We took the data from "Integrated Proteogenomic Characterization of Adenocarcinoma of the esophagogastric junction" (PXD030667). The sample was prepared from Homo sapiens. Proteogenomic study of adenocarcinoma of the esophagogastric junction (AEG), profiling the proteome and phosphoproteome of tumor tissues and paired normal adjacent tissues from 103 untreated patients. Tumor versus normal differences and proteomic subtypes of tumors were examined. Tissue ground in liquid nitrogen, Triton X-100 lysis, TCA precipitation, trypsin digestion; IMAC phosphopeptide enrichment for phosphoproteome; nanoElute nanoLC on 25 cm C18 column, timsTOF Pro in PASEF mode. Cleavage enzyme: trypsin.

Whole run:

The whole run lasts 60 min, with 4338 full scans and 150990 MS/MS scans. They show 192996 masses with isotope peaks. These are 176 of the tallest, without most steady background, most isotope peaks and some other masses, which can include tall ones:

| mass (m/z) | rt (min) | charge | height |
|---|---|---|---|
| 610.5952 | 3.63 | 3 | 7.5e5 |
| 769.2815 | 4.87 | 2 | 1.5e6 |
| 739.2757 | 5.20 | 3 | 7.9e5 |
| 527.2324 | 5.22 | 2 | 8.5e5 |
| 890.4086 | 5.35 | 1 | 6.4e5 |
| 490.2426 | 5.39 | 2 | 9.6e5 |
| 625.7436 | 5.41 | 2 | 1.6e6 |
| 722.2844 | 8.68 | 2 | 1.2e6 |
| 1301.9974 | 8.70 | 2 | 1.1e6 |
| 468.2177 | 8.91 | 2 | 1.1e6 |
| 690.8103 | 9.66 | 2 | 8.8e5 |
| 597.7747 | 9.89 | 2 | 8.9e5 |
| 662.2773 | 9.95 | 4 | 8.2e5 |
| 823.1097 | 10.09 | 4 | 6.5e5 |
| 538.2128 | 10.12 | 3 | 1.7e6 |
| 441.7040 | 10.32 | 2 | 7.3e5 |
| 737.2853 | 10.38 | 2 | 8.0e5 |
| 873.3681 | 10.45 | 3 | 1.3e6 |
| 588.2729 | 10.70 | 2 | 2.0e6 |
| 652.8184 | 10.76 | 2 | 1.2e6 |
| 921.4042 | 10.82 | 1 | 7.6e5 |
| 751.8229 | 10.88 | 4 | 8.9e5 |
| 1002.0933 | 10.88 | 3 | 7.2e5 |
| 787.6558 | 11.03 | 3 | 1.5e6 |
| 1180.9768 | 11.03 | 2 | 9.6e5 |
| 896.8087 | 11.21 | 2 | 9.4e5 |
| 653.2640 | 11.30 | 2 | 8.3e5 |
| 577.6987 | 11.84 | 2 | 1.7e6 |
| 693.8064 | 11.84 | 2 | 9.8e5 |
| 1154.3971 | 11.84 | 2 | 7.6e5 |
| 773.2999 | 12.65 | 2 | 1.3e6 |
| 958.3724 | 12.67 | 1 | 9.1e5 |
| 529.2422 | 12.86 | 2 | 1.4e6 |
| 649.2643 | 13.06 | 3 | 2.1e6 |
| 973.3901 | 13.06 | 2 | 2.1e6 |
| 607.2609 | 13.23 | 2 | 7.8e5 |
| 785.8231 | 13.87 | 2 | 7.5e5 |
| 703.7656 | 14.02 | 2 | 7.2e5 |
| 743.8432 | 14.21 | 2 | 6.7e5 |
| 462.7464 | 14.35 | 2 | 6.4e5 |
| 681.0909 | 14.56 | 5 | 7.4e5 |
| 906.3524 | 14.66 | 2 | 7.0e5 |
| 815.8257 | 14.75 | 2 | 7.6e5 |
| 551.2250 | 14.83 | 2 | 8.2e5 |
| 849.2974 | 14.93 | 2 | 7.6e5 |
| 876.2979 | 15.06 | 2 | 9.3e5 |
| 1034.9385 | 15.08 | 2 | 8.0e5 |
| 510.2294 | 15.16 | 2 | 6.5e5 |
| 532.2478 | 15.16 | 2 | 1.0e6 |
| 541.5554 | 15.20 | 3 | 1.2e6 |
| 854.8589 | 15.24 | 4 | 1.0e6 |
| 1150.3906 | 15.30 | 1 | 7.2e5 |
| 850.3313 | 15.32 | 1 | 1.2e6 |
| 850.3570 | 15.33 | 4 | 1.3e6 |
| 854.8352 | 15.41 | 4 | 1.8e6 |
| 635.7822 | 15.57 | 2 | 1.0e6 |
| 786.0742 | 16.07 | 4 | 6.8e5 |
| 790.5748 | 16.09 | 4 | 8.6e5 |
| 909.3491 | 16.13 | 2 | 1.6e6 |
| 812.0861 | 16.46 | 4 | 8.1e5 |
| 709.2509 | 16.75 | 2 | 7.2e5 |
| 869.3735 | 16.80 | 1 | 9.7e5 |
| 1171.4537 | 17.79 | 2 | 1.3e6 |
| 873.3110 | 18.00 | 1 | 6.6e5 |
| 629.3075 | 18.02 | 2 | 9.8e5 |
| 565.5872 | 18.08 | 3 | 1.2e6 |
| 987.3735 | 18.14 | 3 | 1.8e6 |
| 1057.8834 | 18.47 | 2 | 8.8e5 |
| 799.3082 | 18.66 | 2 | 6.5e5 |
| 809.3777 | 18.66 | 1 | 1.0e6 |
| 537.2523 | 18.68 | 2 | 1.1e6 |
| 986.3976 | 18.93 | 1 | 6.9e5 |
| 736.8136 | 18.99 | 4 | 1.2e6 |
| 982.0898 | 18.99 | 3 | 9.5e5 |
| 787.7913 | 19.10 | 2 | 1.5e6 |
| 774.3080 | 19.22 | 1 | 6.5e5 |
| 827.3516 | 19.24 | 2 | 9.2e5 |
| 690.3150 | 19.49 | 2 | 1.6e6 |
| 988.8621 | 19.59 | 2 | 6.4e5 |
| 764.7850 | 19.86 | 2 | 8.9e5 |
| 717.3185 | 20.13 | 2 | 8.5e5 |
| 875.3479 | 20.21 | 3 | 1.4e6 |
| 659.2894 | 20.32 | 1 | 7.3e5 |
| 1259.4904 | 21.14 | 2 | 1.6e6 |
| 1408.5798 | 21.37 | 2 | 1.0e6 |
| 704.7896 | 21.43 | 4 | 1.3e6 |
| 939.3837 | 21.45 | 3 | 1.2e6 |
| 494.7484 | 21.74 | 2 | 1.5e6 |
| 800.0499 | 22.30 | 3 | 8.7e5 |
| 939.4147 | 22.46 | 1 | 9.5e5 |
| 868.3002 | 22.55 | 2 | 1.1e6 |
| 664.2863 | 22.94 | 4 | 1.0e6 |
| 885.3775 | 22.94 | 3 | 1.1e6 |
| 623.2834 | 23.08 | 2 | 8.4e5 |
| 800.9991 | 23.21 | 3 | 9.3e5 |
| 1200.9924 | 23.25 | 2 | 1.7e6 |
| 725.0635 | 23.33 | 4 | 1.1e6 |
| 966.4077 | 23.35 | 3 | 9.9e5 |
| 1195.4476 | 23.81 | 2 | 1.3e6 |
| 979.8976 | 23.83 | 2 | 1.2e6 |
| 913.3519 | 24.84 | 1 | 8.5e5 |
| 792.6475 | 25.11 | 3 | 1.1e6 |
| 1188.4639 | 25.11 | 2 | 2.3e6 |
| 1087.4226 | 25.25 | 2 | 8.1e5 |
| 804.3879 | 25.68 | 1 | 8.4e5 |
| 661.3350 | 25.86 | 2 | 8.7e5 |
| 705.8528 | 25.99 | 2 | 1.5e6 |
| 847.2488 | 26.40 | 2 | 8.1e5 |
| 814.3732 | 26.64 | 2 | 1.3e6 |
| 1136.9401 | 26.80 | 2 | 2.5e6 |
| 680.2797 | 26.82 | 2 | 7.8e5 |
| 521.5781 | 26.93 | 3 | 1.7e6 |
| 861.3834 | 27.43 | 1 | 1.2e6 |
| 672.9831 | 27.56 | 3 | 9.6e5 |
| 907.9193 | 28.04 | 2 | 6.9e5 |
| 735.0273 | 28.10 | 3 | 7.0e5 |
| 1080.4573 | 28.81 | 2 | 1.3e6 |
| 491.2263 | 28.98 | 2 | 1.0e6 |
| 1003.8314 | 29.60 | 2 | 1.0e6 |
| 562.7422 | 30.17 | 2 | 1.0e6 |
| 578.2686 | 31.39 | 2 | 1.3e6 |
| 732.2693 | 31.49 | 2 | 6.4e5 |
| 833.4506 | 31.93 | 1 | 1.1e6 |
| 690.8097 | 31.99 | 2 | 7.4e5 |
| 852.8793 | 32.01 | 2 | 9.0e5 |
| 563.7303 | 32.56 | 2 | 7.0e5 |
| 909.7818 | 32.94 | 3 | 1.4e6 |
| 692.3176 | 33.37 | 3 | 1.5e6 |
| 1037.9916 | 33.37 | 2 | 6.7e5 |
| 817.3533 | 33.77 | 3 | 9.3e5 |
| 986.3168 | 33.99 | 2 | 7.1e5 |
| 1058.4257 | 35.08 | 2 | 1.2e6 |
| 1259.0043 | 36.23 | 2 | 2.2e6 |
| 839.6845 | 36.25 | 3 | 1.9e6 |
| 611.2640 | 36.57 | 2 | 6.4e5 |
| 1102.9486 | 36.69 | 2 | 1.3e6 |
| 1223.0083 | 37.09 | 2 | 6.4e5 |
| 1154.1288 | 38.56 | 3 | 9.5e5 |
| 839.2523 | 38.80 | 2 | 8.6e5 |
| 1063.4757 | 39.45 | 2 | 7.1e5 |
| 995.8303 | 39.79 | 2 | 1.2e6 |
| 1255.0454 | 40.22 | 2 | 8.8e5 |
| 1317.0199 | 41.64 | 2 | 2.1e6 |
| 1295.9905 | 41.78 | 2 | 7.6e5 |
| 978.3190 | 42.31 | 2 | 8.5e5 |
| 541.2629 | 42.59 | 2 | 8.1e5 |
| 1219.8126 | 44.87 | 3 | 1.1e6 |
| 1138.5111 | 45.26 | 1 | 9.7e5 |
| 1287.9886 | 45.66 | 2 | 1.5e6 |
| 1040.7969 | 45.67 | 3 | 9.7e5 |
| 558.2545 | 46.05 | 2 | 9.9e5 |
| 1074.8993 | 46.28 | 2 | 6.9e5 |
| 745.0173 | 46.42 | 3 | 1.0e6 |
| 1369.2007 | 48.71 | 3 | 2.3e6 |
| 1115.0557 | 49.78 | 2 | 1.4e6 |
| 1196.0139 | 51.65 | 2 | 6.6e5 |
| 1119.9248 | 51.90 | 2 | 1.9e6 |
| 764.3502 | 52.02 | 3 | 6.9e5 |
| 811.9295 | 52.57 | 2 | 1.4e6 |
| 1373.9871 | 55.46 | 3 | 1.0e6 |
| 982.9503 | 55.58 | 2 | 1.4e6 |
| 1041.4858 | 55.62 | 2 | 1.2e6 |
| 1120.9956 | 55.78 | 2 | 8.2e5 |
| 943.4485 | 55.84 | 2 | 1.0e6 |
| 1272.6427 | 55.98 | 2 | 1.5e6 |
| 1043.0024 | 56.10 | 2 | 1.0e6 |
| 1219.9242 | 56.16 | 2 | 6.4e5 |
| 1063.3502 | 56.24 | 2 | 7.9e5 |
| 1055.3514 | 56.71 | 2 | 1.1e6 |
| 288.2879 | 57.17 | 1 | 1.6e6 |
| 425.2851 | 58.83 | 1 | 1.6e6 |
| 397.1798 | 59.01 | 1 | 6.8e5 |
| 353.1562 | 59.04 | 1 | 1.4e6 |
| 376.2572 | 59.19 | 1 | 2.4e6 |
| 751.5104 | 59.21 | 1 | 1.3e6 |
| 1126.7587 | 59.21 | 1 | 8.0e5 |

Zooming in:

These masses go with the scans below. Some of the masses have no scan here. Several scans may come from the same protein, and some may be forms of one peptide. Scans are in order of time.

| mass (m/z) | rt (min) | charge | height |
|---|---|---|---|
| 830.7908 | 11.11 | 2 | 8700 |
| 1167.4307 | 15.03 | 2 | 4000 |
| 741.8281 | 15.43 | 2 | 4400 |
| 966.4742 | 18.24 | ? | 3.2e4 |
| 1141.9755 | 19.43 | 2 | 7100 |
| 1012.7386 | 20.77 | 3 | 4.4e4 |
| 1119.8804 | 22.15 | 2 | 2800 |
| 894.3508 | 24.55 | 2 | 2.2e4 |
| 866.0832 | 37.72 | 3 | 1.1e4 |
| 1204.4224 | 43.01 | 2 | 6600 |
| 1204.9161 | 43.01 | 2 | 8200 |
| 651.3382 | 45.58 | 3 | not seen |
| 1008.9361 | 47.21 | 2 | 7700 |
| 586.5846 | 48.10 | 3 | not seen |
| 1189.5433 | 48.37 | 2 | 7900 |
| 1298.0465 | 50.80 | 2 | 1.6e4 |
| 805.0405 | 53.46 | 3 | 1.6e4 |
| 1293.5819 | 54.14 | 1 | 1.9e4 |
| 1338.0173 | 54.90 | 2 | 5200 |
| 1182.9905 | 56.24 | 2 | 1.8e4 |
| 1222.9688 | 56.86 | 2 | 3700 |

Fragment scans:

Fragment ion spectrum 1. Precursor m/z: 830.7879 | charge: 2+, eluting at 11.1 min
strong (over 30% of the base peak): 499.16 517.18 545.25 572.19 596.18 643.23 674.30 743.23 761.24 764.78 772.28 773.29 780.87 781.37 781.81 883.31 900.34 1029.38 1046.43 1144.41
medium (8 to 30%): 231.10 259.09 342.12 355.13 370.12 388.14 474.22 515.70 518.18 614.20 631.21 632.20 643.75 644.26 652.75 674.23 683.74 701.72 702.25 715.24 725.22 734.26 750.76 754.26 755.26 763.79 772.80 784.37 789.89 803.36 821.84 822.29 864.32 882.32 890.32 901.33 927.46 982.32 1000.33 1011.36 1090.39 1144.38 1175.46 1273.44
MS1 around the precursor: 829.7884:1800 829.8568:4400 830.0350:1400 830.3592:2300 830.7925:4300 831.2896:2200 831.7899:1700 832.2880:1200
Peak annotations: 572.19 -> y4, 643.23 -> y5 +A, 772.28 -> y6 +E, 900.34 -> y7 +Q, 1029.38 -> y8 +E, 1144.41 -> y9 +D, 1273.44 -> y10 +E, 259.09 -> b2 +EE, 388.14 -> b3 +E, 517.18 -> b4 +E, 632.20 -> b5 +D, 761.24 -> b6 +E, 474.22 -> y4-H3PO4, 545.25 -> y5-H3PO4, 674.30 -> y6-H3PO4, 754.26 -> y6-H2O, 755.26 -> y6-NH3, 882.32 -> y7-H2O, 883.31 -> y7-NH3, 1011.36 -> y8-H2O, 1046.43 -> y9-H3PO4, 1175.46 -> y10-H3PO4, 652.75 -> y11-H3PO4^2+, 370.12 -> b3-H2O, 499.16 -> b4-H2O, 614.20 -> b5-H2O, 743.23 -> b6-H2O, 1000.33 -> b8-H2O, 231.10 -> a2, 781.81 -> parent-H3PO4^2+, 822.29 -> parent-NH3^2+
Interpretation: EEEEDEQEAS[Phospho]EEK (prob. 99%)

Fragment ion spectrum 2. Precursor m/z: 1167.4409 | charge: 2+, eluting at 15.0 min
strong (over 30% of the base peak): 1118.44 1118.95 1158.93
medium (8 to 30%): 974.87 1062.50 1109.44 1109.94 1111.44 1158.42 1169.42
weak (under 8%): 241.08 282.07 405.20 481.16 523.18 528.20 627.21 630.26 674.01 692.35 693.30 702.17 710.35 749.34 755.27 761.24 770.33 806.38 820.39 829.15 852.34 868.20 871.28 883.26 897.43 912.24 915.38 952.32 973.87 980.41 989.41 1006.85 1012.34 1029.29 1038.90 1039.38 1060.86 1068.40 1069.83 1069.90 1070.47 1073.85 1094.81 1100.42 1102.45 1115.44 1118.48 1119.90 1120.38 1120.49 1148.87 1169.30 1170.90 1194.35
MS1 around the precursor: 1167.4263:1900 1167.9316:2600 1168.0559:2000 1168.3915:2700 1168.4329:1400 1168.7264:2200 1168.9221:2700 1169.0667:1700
Peak annotations: 405.20 -> y3 +EEK, 820.39 -> y7, 973.87 -> y16^2+, 761.24 -> b6, 989.41 -> y17-H3PO4^2+, 241.08 -> b2-H2O, 871.28 -> b7-H2O, 1118.44 -> parent-H3PO4^2+, 1158.42 -> parent-H2O^2+, 1158.93 -> parent-NH3^2+
Interpretation: EEEEDEQEAS[Phospho]EEKASEEEK (prob. 50%) or EEEEDEQEASEEKAS[Phospho]EEEK (prob. 40%)

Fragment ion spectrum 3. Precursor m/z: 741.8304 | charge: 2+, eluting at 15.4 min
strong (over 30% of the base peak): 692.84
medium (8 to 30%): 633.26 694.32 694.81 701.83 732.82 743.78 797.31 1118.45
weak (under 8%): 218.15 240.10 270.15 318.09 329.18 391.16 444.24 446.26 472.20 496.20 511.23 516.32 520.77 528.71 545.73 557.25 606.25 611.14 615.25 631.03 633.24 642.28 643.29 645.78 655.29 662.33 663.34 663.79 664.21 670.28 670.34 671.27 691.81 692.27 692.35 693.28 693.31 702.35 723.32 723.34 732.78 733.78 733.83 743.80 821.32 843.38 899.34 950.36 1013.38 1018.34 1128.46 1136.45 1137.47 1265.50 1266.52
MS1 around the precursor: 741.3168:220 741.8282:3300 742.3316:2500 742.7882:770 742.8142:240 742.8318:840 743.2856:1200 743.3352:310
Peak annotations: 218.15 -> y2 +AK, 446.26 -> y4 +VE, 662.33 -> y6 +ES, 615.25 -> y10^2+, 821.32 -> b7, 950.36 -> b8 +E, 1136.45 -> b10 +SV, 1265.50 -> b11 +E, 633.26 -> b11^2+, 329.18 -> y3-H2O, 606.25 -> y10-H2O^2+, 723.34 -> b7-H3PO4, 1118.45 -> b10-H2O, 692.84 -> parent-H3PO4^2+, 732.82 -> parent-H2O^2+
Interpretation: GPVRS[Phospho]EDESVEAK (prob. 98%)

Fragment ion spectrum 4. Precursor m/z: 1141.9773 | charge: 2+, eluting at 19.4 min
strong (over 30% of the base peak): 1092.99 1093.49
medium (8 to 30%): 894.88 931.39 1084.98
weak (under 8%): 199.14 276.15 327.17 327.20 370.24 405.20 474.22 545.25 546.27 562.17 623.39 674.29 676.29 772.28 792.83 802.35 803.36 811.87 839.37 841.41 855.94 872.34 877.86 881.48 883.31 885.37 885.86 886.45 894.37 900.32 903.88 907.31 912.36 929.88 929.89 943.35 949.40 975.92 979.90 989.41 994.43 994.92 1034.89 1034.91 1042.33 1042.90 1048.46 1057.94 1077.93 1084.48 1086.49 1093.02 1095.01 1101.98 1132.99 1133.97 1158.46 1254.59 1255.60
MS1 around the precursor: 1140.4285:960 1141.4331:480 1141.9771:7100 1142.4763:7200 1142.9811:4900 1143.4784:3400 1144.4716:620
Relative to scan 1, this peptide measures about 622.38 Da heavier. The peaks in common include that scan's y6 and y7. Shifted by that mass: that scan's b2 to 881.48 (b8 here), b5 to 1254.59 (b11 here).
Peak annotations: 276.15 -> y2 +EK, 405.20 -> y3 +E, 772.28 -> y6 +EAS[Phospho], 900.32 -> y7 +Q, 943.35 -> y15^2+, 1042.90 -> y17^2+ +QA, 199.14 -> b2 +VV, 327.20 -> b3 +Q, 623.39 -> b6 +APK, 881.48 -> b8 +EE, 1254.59 -> b11 +EED, 474.22 -> y4-H3PO4, 545.25 -> y5-H3PO4, 674.29 -> y6-H3PO4, 802.35 -> y7-H3PO4, 883.31 -> y7-NH3, 931.39 -> y8-H3PO4, 894.37 -> y15-H3PO4^2+, 929.89 -> y16-H3PO4^2+, 811.87 -> b14-H2O^2+, 1092.99 -> parent-H3PO4^2+, 1132.99 -> parent-H2O^2+, 894.88 -> y15-H3PO4^2+ iso1, 1093.49 -> parent-H3PO4^2+ iso1, 1255.60 -> b11 iso1
Interpretation: VVQAPKEEEEDEQEAS[Phospho]EEK (prob. 99%)

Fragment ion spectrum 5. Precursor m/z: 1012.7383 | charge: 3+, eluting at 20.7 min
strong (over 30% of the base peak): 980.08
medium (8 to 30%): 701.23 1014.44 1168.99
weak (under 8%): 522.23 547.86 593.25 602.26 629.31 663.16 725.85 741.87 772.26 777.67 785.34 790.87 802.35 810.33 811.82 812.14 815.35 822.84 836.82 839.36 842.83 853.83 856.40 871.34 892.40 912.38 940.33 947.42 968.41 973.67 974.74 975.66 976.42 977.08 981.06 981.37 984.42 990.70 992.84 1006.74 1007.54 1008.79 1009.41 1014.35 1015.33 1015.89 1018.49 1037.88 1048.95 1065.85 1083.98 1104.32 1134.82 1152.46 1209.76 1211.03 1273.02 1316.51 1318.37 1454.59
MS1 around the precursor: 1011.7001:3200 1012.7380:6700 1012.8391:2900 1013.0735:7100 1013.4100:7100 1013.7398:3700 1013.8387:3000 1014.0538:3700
Peak annotations: 701.23 -> y5, 772.26 -> y6 +A, 856.40 -> b15^2+, 1316.51 -> b22^2+, 842.83 -> y14-H3PO4^2+, 940.33 -> y15-H2O^2+, 1083.98 -> b19-H3PO4^2+, 980.08 -> parent-H3PO4^3+, 1006.74 -> parent-H2O^3+
Interpretation: VVQAPKEEEEDEQEAS[Phospho]EEKAS[Phospho]EEEK (prob. 60%) or something unlisted (prob. 40%)

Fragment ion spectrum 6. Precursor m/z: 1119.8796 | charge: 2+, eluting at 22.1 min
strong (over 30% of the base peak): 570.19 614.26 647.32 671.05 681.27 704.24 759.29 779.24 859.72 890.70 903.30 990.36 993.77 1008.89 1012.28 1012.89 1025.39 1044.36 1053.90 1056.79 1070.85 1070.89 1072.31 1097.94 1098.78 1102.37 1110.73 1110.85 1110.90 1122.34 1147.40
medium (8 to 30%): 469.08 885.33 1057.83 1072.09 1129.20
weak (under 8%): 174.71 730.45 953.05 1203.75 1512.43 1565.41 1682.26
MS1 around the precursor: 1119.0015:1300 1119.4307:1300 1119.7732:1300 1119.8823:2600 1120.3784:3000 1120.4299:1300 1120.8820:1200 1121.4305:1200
Peak annotations: 681.27 -> y5, 1070.89 -> parent-H3PO4^2+, 1110.90 -> parent-H2O^2+
Interpretation: GC[Carbamidomethyl]VPEEESS[Phospho]DGESDEEEFQ (prob. 20%) or GC[Carbamidomethyl]VPEEES[Phospho]SDGESDEEEFQ (prob. 15%) or GC[Carbamidomethyl]VPEEESSDGES[Phospho]DEEEFQ (prob. 15%) or something unlisted (prob. 50%)

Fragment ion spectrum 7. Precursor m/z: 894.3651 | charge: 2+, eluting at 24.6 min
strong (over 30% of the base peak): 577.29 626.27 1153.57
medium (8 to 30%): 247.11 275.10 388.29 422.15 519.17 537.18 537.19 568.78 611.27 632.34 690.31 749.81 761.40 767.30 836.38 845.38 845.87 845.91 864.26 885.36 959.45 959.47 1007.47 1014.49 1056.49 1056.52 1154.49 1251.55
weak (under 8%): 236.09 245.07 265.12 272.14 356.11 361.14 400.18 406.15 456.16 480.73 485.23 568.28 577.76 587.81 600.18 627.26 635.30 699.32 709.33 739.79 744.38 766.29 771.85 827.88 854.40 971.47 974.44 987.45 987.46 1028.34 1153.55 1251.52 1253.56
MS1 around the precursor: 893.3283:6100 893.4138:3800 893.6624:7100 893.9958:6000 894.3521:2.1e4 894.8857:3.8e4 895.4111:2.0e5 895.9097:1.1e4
Peak annotations: 388.29 -> y3 +KIK, 761.40 -> y6 +EED, 1154.49 -> y9 +PS[Phospho]E, 577.76 -> y9^2+, 1251.55 -> y10 +P, 626.27 -> y10^2+, 422.15 -> b3 +EYE, 537.18 -> b4 +D, 744.38 -> y6-NH3, 959.47 -> y8-H3PO4, 1056.52 -> y9-H3PO4, 1153.57 -> y10-H3PO4, 577.29 -> y10-H3PO4^2+, 699.32 -> y12-H3PO4^2+, 739.79 -> y12-NH3^2+, 275.10 -> b2-H2O, 519.17 -> b4-H2O, 265.12 -> a2, 845.38 -> parent-H3PO4^2+, 885.36 -> parent-H2O^2+, 245.07 -> internal ED
Interpretation: EYEDPPS[Phospho]EEEDKIK (prob. 99%)

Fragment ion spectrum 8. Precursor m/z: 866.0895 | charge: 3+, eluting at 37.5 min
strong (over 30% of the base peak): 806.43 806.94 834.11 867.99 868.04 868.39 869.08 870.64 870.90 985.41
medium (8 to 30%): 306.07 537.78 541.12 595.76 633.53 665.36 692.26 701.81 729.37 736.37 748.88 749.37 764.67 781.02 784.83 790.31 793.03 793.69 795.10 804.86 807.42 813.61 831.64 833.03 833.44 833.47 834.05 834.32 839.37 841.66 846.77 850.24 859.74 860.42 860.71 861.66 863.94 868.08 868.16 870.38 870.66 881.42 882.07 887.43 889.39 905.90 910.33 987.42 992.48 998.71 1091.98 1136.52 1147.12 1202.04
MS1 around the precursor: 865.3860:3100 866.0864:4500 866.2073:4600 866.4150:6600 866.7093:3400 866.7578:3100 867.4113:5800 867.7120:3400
Peak annotations: 806.43 -> y16^2+, 863.94 -> y17^2+ +D, 870.38 -> b7, 985.41 -> b8 +D, 887.43 -> b8-H3PO4, 833.44 -> parent-H3PO4^3+, 860.42 -> parent-NH3^3+, 806.94 -> y16^2+ iso1
Interpretation: HS[Phospho]PIQNLDPPLRPDSGSAPPPAPR (prob. 60%) or something unlisted (prob. 40%)

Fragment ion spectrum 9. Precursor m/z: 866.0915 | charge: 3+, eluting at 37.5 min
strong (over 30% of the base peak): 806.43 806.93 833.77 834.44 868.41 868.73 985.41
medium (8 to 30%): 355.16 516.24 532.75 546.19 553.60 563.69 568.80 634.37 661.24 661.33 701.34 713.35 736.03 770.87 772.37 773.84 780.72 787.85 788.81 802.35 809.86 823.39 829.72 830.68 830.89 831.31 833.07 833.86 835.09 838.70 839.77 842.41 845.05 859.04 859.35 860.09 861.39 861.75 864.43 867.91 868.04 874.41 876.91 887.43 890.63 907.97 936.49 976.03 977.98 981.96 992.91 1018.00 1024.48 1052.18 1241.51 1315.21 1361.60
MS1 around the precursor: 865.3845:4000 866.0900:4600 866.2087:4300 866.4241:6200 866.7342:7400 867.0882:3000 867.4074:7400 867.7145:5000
Peak annotations: 634.37 -> y6, 936.49 -> y10, 806.43 -> y16^2+, 985.41 -> b8, 830.89 -> b14^2+, 874.41 -> b15^2+ +S, 981.96 -> b18^2+ +GSA, 887.43 -> b8-H3PO4, 860.09 -> parent-H2O^3+, 806.93 -> y16^2+ iso1
Interpretation: HS[Phospho]PIQNLDPPLRPDSGSAPPPAPR (prob. 60%) or something unlisted (prob. 40%)

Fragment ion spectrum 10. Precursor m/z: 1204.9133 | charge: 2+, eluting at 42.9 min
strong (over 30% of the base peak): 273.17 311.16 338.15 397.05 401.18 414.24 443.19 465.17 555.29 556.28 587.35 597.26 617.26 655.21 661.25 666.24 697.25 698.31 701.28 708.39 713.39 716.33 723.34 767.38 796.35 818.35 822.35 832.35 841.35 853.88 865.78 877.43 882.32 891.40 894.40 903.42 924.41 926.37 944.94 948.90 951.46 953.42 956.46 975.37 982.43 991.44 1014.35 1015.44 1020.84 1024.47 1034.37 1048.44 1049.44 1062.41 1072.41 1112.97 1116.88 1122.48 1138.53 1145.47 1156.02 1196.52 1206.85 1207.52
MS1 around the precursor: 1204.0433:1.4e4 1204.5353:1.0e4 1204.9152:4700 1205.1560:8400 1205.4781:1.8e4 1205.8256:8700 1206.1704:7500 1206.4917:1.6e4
Peak annotations: 414.24 -> y4, 926.37 -> y8, 865.78 -> y14^2+, 401.18 -> b3 +VWD, 841.35 -> b6 +YNY, 661.25 -> b5-NH3
Interpretation: VWDYNYDDES[Phospho]DS[Phospho]DTEAAPR at M+1 (prob. 20%) or VWDYNYDDES[Phospho]DSDT[Phospho]EAAPR at M+1 (prob. 5%) or something unlisted (prob. 75%)

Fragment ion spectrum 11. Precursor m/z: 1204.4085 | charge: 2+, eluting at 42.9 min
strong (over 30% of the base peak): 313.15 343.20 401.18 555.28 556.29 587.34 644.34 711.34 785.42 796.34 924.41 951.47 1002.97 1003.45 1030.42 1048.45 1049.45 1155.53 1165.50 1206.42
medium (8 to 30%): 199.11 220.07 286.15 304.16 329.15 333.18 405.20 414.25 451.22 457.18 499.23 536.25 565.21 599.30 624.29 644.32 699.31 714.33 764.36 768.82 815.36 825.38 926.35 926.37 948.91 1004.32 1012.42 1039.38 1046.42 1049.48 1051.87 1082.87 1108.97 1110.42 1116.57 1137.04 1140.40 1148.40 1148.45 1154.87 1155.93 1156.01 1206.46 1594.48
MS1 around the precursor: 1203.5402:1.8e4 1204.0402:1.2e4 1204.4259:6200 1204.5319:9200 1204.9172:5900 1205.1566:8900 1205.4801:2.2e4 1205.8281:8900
Peak annotations: 343.20 -> y3 +APR, 414.25 -> y4 +A, 644.34 -> y6 +TE, 926.37 -> y8 +S[Phospho]D, 1004.32 -> y16^2+, 1154.87 -> y18^2+ +WD, 286.15 -> b2 +VW, 401.18 -> b3 +D, 1110.42 -> y10-H3PO4
Interpretation: VWDYNYDDES[Phospho]DS[Phospho]DTEAAPR (prob. 40%) or VWDYNY[Phospho]DDESDS[Phospho]DTEAAPR (prob. 25%) or VWDY[Phospho]NYDDESDS[Phospho]DTEAAPR (prob. 5%) or VWDY[Phospho]NY[Phospho]DDESDSDTEAAPR (prob. 5%) or something unlisted (prob. 25%)

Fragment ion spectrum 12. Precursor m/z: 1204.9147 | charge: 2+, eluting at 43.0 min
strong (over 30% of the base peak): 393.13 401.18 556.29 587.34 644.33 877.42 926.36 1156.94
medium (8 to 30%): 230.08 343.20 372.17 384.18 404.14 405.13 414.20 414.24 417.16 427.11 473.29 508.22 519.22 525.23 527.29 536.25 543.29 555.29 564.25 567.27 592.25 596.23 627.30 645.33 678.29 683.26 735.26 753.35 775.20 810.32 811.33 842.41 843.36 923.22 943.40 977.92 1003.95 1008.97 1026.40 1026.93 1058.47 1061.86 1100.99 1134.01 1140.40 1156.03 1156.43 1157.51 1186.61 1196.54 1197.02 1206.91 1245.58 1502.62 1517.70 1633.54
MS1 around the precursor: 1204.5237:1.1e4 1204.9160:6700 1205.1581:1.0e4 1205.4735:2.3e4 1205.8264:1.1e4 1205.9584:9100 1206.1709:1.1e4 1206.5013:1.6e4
Peak annotations: 343.20 -> y3 +APR, 414.24 -> y4 +A, 543.29 -> y5 +E, 644.33 -> y6 +T, 926.36 -> y8 +S[Phospho]D, 1061.86 -> y17^2+, 401.18 -> b3 +VWD, 564.25 -> b4 +Y, 678.29 -> b5 +N, 627.30 -> y6-NH3, 943.40 -> y9-H3PO4, 735.26 -> y13-H3PO4^2+, 536.25 -> a4
Interpretation: VWDYNYDDES[Phospho]DS[Phospho]DTEAAPR at M+1 (prob. 70%) or VWDYNY[Phospho]DDESDS[Phospho]DTEAAPR at M+1 (prob. 15%) or something unlisted (prob. 15%)

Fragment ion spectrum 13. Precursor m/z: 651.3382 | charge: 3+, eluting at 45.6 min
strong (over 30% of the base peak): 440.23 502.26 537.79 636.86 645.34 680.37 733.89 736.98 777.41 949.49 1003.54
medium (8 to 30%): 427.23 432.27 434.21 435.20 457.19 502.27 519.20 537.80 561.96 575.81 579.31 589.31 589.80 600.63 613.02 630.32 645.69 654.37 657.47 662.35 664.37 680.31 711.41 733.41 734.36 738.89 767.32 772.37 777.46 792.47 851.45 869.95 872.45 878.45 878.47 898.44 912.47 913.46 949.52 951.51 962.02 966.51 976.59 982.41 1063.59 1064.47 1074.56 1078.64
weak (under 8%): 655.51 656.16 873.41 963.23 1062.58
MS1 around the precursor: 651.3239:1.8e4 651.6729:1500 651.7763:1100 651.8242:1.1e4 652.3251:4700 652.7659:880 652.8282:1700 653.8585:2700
Peak annotations: 579.31 -> y5, 680.37 -> y6 +T, 777.41 -> y7 +P, 878.47 -> y8 +T, 949.49 -> y9 +A, 1062.58 -> y10 +I, 636.86 -> y12^2+ +PL, 912.47 -> y16^2+, 680.31 -> b5, 1003.54 -> b8 +PLI, 502.27 -> b8^2+, 1074.56 -> b9 +A, 537.79 -> b9^2+, 662.35 -> y6-H2O, 792.47 -> b7-H3PO4, 872.45 -> b7-H2O, 873.41 -> b7-NH3, 976.59 -> b9-H3PO4, 645.34 -> parent-H2O^3+
Interpretation: KDLRS[Phospho]PLIATPTFVADK (prob. 99%)

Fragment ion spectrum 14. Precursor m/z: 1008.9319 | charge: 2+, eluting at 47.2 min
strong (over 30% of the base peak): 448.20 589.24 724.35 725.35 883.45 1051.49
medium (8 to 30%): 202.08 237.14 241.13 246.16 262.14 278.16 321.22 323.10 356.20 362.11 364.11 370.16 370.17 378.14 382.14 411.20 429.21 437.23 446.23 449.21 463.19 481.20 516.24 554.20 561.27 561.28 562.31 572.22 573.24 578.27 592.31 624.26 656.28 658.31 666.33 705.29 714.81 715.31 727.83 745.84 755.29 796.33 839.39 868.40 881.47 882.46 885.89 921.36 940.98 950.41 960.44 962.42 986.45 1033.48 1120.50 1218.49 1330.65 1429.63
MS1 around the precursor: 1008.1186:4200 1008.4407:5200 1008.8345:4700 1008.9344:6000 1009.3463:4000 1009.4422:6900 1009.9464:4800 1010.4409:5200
Peak annotations: 262.14 -> y2 +DK, 448.20 -> y4 +GE, 561.28 -> y5 +L, 724.35 -> y6 +Y, 1051.49 -> y9 +PTE, 1218.49 -> y10 +S[Phospho], 714.81 -> y12^2+ +PL, 429.21 -> b4, 589.24 -> b5 +C[Carbamidomethyl], 1033.48 -> y9-H2O, 1120.50 -> y10-H3PO4, 1330.65 -> y12-H3PO4, 745.84 -> y13-H3PO4^2+, 950.41 -> y16-H2O^2+, 411.20 -> b4-H2O, 572.22 -> b5-NH3, 868.40 -> b8-H3PO4, 378.14 -> internal PLS[Phospho], 705.29 -> internal PLS[Phospho]PTE, 715.31 -> y12^2+ iso1
Interpretation: VQSNC[Carbamidomethyl]PLS[Phospho]PTEYLGEDK (prob. 99%)

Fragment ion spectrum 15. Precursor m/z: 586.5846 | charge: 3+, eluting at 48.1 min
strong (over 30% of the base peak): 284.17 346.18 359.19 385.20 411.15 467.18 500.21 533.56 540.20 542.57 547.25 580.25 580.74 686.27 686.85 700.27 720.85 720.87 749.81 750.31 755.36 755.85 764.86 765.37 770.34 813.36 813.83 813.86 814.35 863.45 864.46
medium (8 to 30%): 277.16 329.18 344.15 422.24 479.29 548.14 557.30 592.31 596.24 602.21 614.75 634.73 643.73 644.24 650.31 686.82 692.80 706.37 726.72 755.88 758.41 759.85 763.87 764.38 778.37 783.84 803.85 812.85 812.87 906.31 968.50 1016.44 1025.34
Peak annotations: 557.30 -> y10^2+, 548.14 -> b4, 906.31 -> b8, 643.73 -> b11^2+ +ENH, 700.27 -> b12^2+ +L, 749.81 -> b13^2+ +V, 813.83 -> b14^2+ +Q, 706.37 -> y6-NH3, 812.87 -> y14-H2O^2+, 813.36 -> y14-NH3^2+, 634.73 -> b11-H2O^2+, 764.86 -> b14-H3PO4^2+, 813.86 -> y14-NH3^2+ iso1
Interpretation: DQHS[Phospho]PGFGENHLVQL (prob. 95%)

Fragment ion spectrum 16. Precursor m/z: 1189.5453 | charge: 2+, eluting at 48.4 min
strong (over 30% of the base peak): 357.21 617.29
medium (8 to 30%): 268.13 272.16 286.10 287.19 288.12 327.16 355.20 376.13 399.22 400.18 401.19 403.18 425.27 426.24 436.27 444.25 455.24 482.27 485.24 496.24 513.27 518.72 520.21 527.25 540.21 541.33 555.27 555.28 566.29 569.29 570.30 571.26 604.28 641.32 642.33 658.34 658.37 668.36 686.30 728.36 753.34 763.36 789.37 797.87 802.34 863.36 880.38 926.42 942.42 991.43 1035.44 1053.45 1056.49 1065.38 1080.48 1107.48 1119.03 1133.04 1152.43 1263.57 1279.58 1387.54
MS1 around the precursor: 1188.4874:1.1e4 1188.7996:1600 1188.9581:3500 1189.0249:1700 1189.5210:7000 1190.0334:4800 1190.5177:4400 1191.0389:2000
Peak annotations: 617.29 -> y5, 357.21 -> b4, 444.25 -> b5 +S, 686.30 -> y6-H3PO4, 1053.45 -> y9-H3PO4, 797.87 -> y15-H3PO4^2+, 426.24 -> b5-H2O, 555.28 -> b6-H2O, 668.36 -> b7-H2O, 272.16 -> internal LSA, 288.12 -> internal ASE, 400.18 -> internal QAAE
Interpretation: SVVASELSALQAAEHTS[Phospho]PEESR (prob. 75%) or SVVASELS[Phospho]ALQAAEHTSPEESR (prob. 5%) or something unlisted (prob. 20%)

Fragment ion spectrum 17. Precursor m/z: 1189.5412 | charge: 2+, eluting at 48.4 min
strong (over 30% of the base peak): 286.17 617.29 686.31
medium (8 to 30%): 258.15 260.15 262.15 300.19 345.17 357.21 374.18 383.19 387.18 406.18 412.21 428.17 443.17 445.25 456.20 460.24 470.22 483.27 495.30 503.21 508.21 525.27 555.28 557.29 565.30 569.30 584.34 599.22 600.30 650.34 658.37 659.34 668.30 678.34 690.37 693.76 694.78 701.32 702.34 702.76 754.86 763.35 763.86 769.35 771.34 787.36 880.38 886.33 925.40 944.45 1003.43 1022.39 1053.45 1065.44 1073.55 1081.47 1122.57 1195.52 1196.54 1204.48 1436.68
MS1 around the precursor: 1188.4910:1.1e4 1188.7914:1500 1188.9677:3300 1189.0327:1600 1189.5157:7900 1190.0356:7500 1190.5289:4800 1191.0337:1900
Peak annotations: 262.15 -> y2 +SR, 617.29 -> y5 +PEE, 1022.39 -> y8 +HTS[Phospho], 286.17 -> b3 +SVV, 357.21 -> b4 +A, 503.21 -> y4-NH3, 686.31 -> y6-H3PO4, 787.36 -> y7-H3PO4, 1053.45 -> y9-H3PO4, 1195.52 -> y11-H3PO4, 1436.68 -> y13-H3PO4, 555.28 -> b6-H2O, 387.18 -> internal VASE
Interpretation: SVVASELSALQAAEHTS[Phospho]PEESR (prob. 90%)

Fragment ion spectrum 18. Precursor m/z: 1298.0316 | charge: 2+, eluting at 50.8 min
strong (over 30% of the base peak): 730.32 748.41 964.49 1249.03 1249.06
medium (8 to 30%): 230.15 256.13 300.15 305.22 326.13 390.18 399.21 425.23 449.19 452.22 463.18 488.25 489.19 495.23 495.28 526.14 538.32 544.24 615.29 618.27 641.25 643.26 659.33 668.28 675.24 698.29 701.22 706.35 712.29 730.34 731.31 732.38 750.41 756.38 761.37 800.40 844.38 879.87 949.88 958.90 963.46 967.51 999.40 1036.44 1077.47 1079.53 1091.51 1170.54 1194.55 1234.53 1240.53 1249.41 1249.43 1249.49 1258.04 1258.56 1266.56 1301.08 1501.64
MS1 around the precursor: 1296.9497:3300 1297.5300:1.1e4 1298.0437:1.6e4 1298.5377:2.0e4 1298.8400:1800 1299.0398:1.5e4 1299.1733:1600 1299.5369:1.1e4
Peak annotations: 748.41 -> y8, 964.49 -> y10 +SE, 1079.53 -> y11 +D, 1194.55 -> y12 +D, 452.22 -> b4, 615.29 -> b5 +Y, 730.32 -> b6 +D, 1234.53 -> b10, 1249.06 -> parent-H3PO4^2+, 463.18 -> internal PSYD
Interpretation: [Gln->pyro-Glu]-QRPSYDIFEDS[Phospho]DDSEPGGPPAPR (prob. 90%)

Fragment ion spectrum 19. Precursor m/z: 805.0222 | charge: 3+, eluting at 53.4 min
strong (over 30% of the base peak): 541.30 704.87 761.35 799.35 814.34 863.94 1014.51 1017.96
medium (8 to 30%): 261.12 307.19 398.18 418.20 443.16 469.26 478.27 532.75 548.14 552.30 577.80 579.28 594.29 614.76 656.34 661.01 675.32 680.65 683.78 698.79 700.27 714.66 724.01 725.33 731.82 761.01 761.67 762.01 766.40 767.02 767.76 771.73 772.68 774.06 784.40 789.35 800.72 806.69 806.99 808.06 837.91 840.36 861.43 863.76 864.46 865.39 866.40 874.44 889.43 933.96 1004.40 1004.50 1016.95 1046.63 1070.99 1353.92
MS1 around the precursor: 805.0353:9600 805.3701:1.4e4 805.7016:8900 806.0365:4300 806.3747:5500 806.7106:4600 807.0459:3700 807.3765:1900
Peak annotations: 261.12 -> y2 +QN, 398.18 -> y3 +H, 1016.95 -> y17^2+, 548.14 -> b4, 700.27 -> b12^2+, 799.35 -> parent-NH3^3+
Interpretation: DQHS[Phospho]PGFGENHLVQLIYHQN (prob. 30%) or something unlisted (prob. 70%)

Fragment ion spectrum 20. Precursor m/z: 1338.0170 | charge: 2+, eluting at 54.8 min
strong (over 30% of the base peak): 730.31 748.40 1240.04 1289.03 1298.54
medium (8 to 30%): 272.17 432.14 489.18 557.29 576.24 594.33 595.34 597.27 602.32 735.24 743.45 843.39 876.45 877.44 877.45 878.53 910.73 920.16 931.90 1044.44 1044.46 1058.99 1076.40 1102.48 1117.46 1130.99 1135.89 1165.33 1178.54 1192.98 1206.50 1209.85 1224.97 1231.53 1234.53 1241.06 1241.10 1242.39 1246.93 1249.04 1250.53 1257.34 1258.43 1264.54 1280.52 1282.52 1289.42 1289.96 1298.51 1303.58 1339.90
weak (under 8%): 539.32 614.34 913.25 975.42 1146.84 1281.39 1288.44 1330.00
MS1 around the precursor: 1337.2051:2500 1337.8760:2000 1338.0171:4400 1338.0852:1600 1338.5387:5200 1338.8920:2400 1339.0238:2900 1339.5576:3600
Against scan 18, the neutral mass is about 79.97 Da heavier. Recurring here: scan 18's b6, b10 and y8. Moved by the same mass: that scan's y10 to 1044.46.
Peak annotations: 272.17 -> y2 +PR, 594.33 -> y6, 748.40 -> y8 +PG, 877.45 -> y9 +E, 1044.46 -> y10 +S[Phospho], 1282.52 -> y22^2+, 730.31 -> b6, 843.39 -> b7 +I, 1234.53 -> b10 +FED, 597.27 -> b5-H2O, 1102.48 -> b9-NH3, 1303.58 -> b11-H3PO4, 1289.03 -> parent-H3PO4^2+
Interpretation: [Gln->pyro-Glu]-QRPSYDIFEDS[Phospho]DDS[Phospho]EPGGPPAPR (prob. 90%)

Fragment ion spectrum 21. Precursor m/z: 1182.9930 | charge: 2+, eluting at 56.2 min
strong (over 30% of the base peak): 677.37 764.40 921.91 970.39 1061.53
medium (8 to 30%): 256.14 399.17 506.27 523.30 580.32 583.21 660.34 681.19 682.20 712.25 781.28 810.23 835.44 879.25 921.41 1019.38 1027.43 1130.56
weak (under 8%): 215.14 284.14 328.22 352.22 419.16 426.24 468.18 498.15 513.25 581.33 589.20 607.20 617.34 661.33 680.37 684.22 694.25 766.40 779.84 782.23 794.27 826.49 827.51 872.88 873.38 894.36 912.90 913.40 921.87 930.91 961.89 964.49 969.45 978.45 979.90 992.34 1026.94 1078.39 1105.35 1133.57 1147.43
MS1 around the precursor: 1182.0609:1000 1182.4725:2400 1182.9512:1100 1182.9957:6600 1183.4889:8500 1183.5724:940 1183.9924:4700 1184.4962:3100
Peak annotations: 426.24 -> y4, 523.30 -> y5 +P, 580.32 -> y6 +G, 677.37 -> y7 +P, 764.40 -> y8 +S, 835.44 -> y9 +A, 964.49 -> y10 +E, 1061.53 -> y11 +P, 1019.38 -> y18^2+, 215.14 -> b2 +TL, 506.27 -> y5-NH3, 660.34 -> y7-NH3, 1130.56 -> y12-H3PO4, 921.87 -> y17-H3PO4^2+, 970.39 -> y18-H3PO4^2+, 1026.94 -> y19-H3PO4^2+, 256.14 -> internal PW-CO, 284.14 -> internal PW, 399.17 -> internal PWD, 681.19 -> internal PWDS[Phospho]D, 810.23 -> internal PWDS[Phospho]DE, 1027.43 -> y19-H3PO4^2+ iso1
Interpretation: TLLPWDS[Phospho]DES[Phospho]PEASPGPPGPR (prob. 99%)

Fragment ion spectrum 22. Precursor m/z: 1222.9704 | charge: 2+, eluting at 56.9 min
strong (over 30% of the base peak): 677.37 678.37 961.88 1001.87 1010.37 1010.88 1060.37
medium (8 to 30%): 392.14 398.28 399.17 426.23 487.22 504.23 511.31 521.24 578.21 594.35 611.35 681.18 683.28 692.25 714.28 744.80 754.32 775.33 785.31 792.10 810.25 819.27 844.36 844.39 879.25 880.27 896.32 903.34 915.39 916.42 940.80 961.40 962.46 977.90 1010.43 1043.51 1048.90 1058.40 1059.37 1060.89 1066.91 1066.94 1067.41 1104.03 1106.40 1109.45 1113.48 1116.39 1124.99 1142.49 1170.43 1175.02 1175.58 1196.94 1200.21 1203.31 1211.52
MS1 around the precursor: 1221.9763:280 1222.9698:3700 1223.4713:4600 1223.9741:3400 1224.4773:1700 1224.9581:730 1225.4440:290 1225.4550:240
Against scan 21, this peptide measures about 79.95 Da heavier. The peaks in common include that scan's y7. Shifted by that mass, divided by the ion's charge: that scan's y8 to 844.36, y9 to 915.39, y18^2+ to 1059.37.
Peak annotations: 677.37 -> y7, 844.36 -> y8 +S[Phospho], 915.39 -> y9 +A, 1059.37 -> y18^2+, 611.35 -> b5, 1043.51 -> y11-H3PO4, 1010.37 -> y18-H3PO4^2+, 1066.91 -> y19-H3PO4^2+, 1067.41 -> y19-H3PO4^2+ iso1
Interpretation: TLLPWDS[Phospho]DES[Phospho]PEAS[Phospho]PGPPGPR (prob. 80%) or something unlisted (prob. 20%)

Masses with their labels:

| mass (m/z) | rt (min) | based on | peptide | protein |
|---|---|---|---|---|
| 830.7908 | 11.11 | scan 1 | EEEEDEQEAS[Phospho]EEK | SERPINA10 |
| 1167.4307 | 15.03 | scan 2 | EEEEDEQEAS[Phospho]EEKASEEEK (site uncertain) | SERPINA10 |
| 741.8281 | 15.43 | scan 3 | GPVRS[Phospho]EDESVEAK | KMT2B |
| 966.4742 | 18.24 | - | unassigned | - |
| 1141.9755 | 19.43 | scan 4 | VVQAPKEEEEDEQEAS[Phospho]EEK | SERPINA10 |
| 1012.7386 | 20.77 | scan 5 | VVQAPKEEEEDEQEAS[Phospho]EEKAS[Phospho]EEEK (uncertain) | SERPINA10, if the peptide is right |
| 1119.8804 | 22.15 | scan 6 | GC[Carbamidomethyl]VPEEESS[Phospho]DGESDEEEFQ (only a guess) | KMT2B, if the peptide is right |
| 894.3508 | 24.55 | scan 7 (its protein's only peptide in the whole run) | EYEDPPS[Phospho]EEEDKIK | FRMD3 (rests on one peptide) |
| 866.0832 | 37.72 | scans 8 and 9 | HS[Phospho]PIQNLDPPLRPDSGSAPPPAPR (uncertain) | KMT2B, if the peptide is right |
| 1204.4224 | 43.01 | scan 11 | VWDYNYDDES[Phospho]DS[Phospho]DTEAAPR (only a guess) | IFNAR2, if the peptide is right |
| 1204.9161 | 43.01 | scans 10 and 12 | VWDYNYDDES[Phospho]DS[Phospho]DTEAAPR at M+1 (site uncertain) | IFNAR2 |
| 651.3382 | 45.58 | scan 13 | KDLRS[Phospho]PLIATPTFVADK | NR2C2 |
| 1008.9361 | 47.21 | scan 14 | VQSNC[Carbamidomethyl]PLS[Phospho]PTEYLGEDK | VWA5A |
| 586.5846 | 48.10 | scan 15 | DQHS[Phospho]PGFGENHLVQL | VWA5A |
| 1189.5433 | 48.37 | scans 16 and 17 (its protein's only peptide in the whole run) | SVVASELSALQAAEHTS[Phospho]PEESR | BEND7 (rests on one peptide) |
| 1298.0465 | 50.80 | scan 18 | [Gln->pyro-Glu]-QRPSYDIFEDS[Phospho]DDSEPGGPPAPR | KMT2B |
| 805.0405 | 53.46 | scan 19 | DQHS[Phospho]PGFGENHLVQLIYHQN (only a guess) | VWA5A, if the peptide is right |
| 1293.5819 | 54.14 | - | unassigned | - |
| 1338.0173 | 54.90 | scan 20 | [Gln->pyro-Glu]-QRPSYDIFEDS[Phospho]DDS[Phospho]EPGGPPAPR | KMT2B |
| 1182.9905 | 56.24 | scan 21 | TLLPWDS[Phospho]DES[Phospho]PEASPGPPGPR | KMT2B |
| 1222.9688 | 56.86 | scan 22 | TLLPWDS[Phospho]DES[Phospho]PEAS[Phospho]PGPPGPR (uncertain) | KMT2B, if the peptide is right |

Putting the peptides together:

- Scans 1, 2 and 4: 3 peptides of Protein Z-dependent protease inhibitor (SERPINA10, Q9UK55). These scans cover residues 41-65 of its 444 residues. Scan 5 may belong here too.
- Scans 3, 18, 20 and 21: 3 peptides of Histone-lysine N-methyltransferase 2B (KMT2B, Q9UMN6). These scans cover residues 840-852, 1026-1046 and 1082-1104 of its 2715 residues. Scans 6, 8, 9 and 22 may belong here too.
- Scans 14 and 15: 2 peptides of von Willebrand factor A domain-containing protein 5A (VWA5A, O00534). These scans cover residues 195-211 and 670-684 of its 786 residues. Scan 19 may belong here too.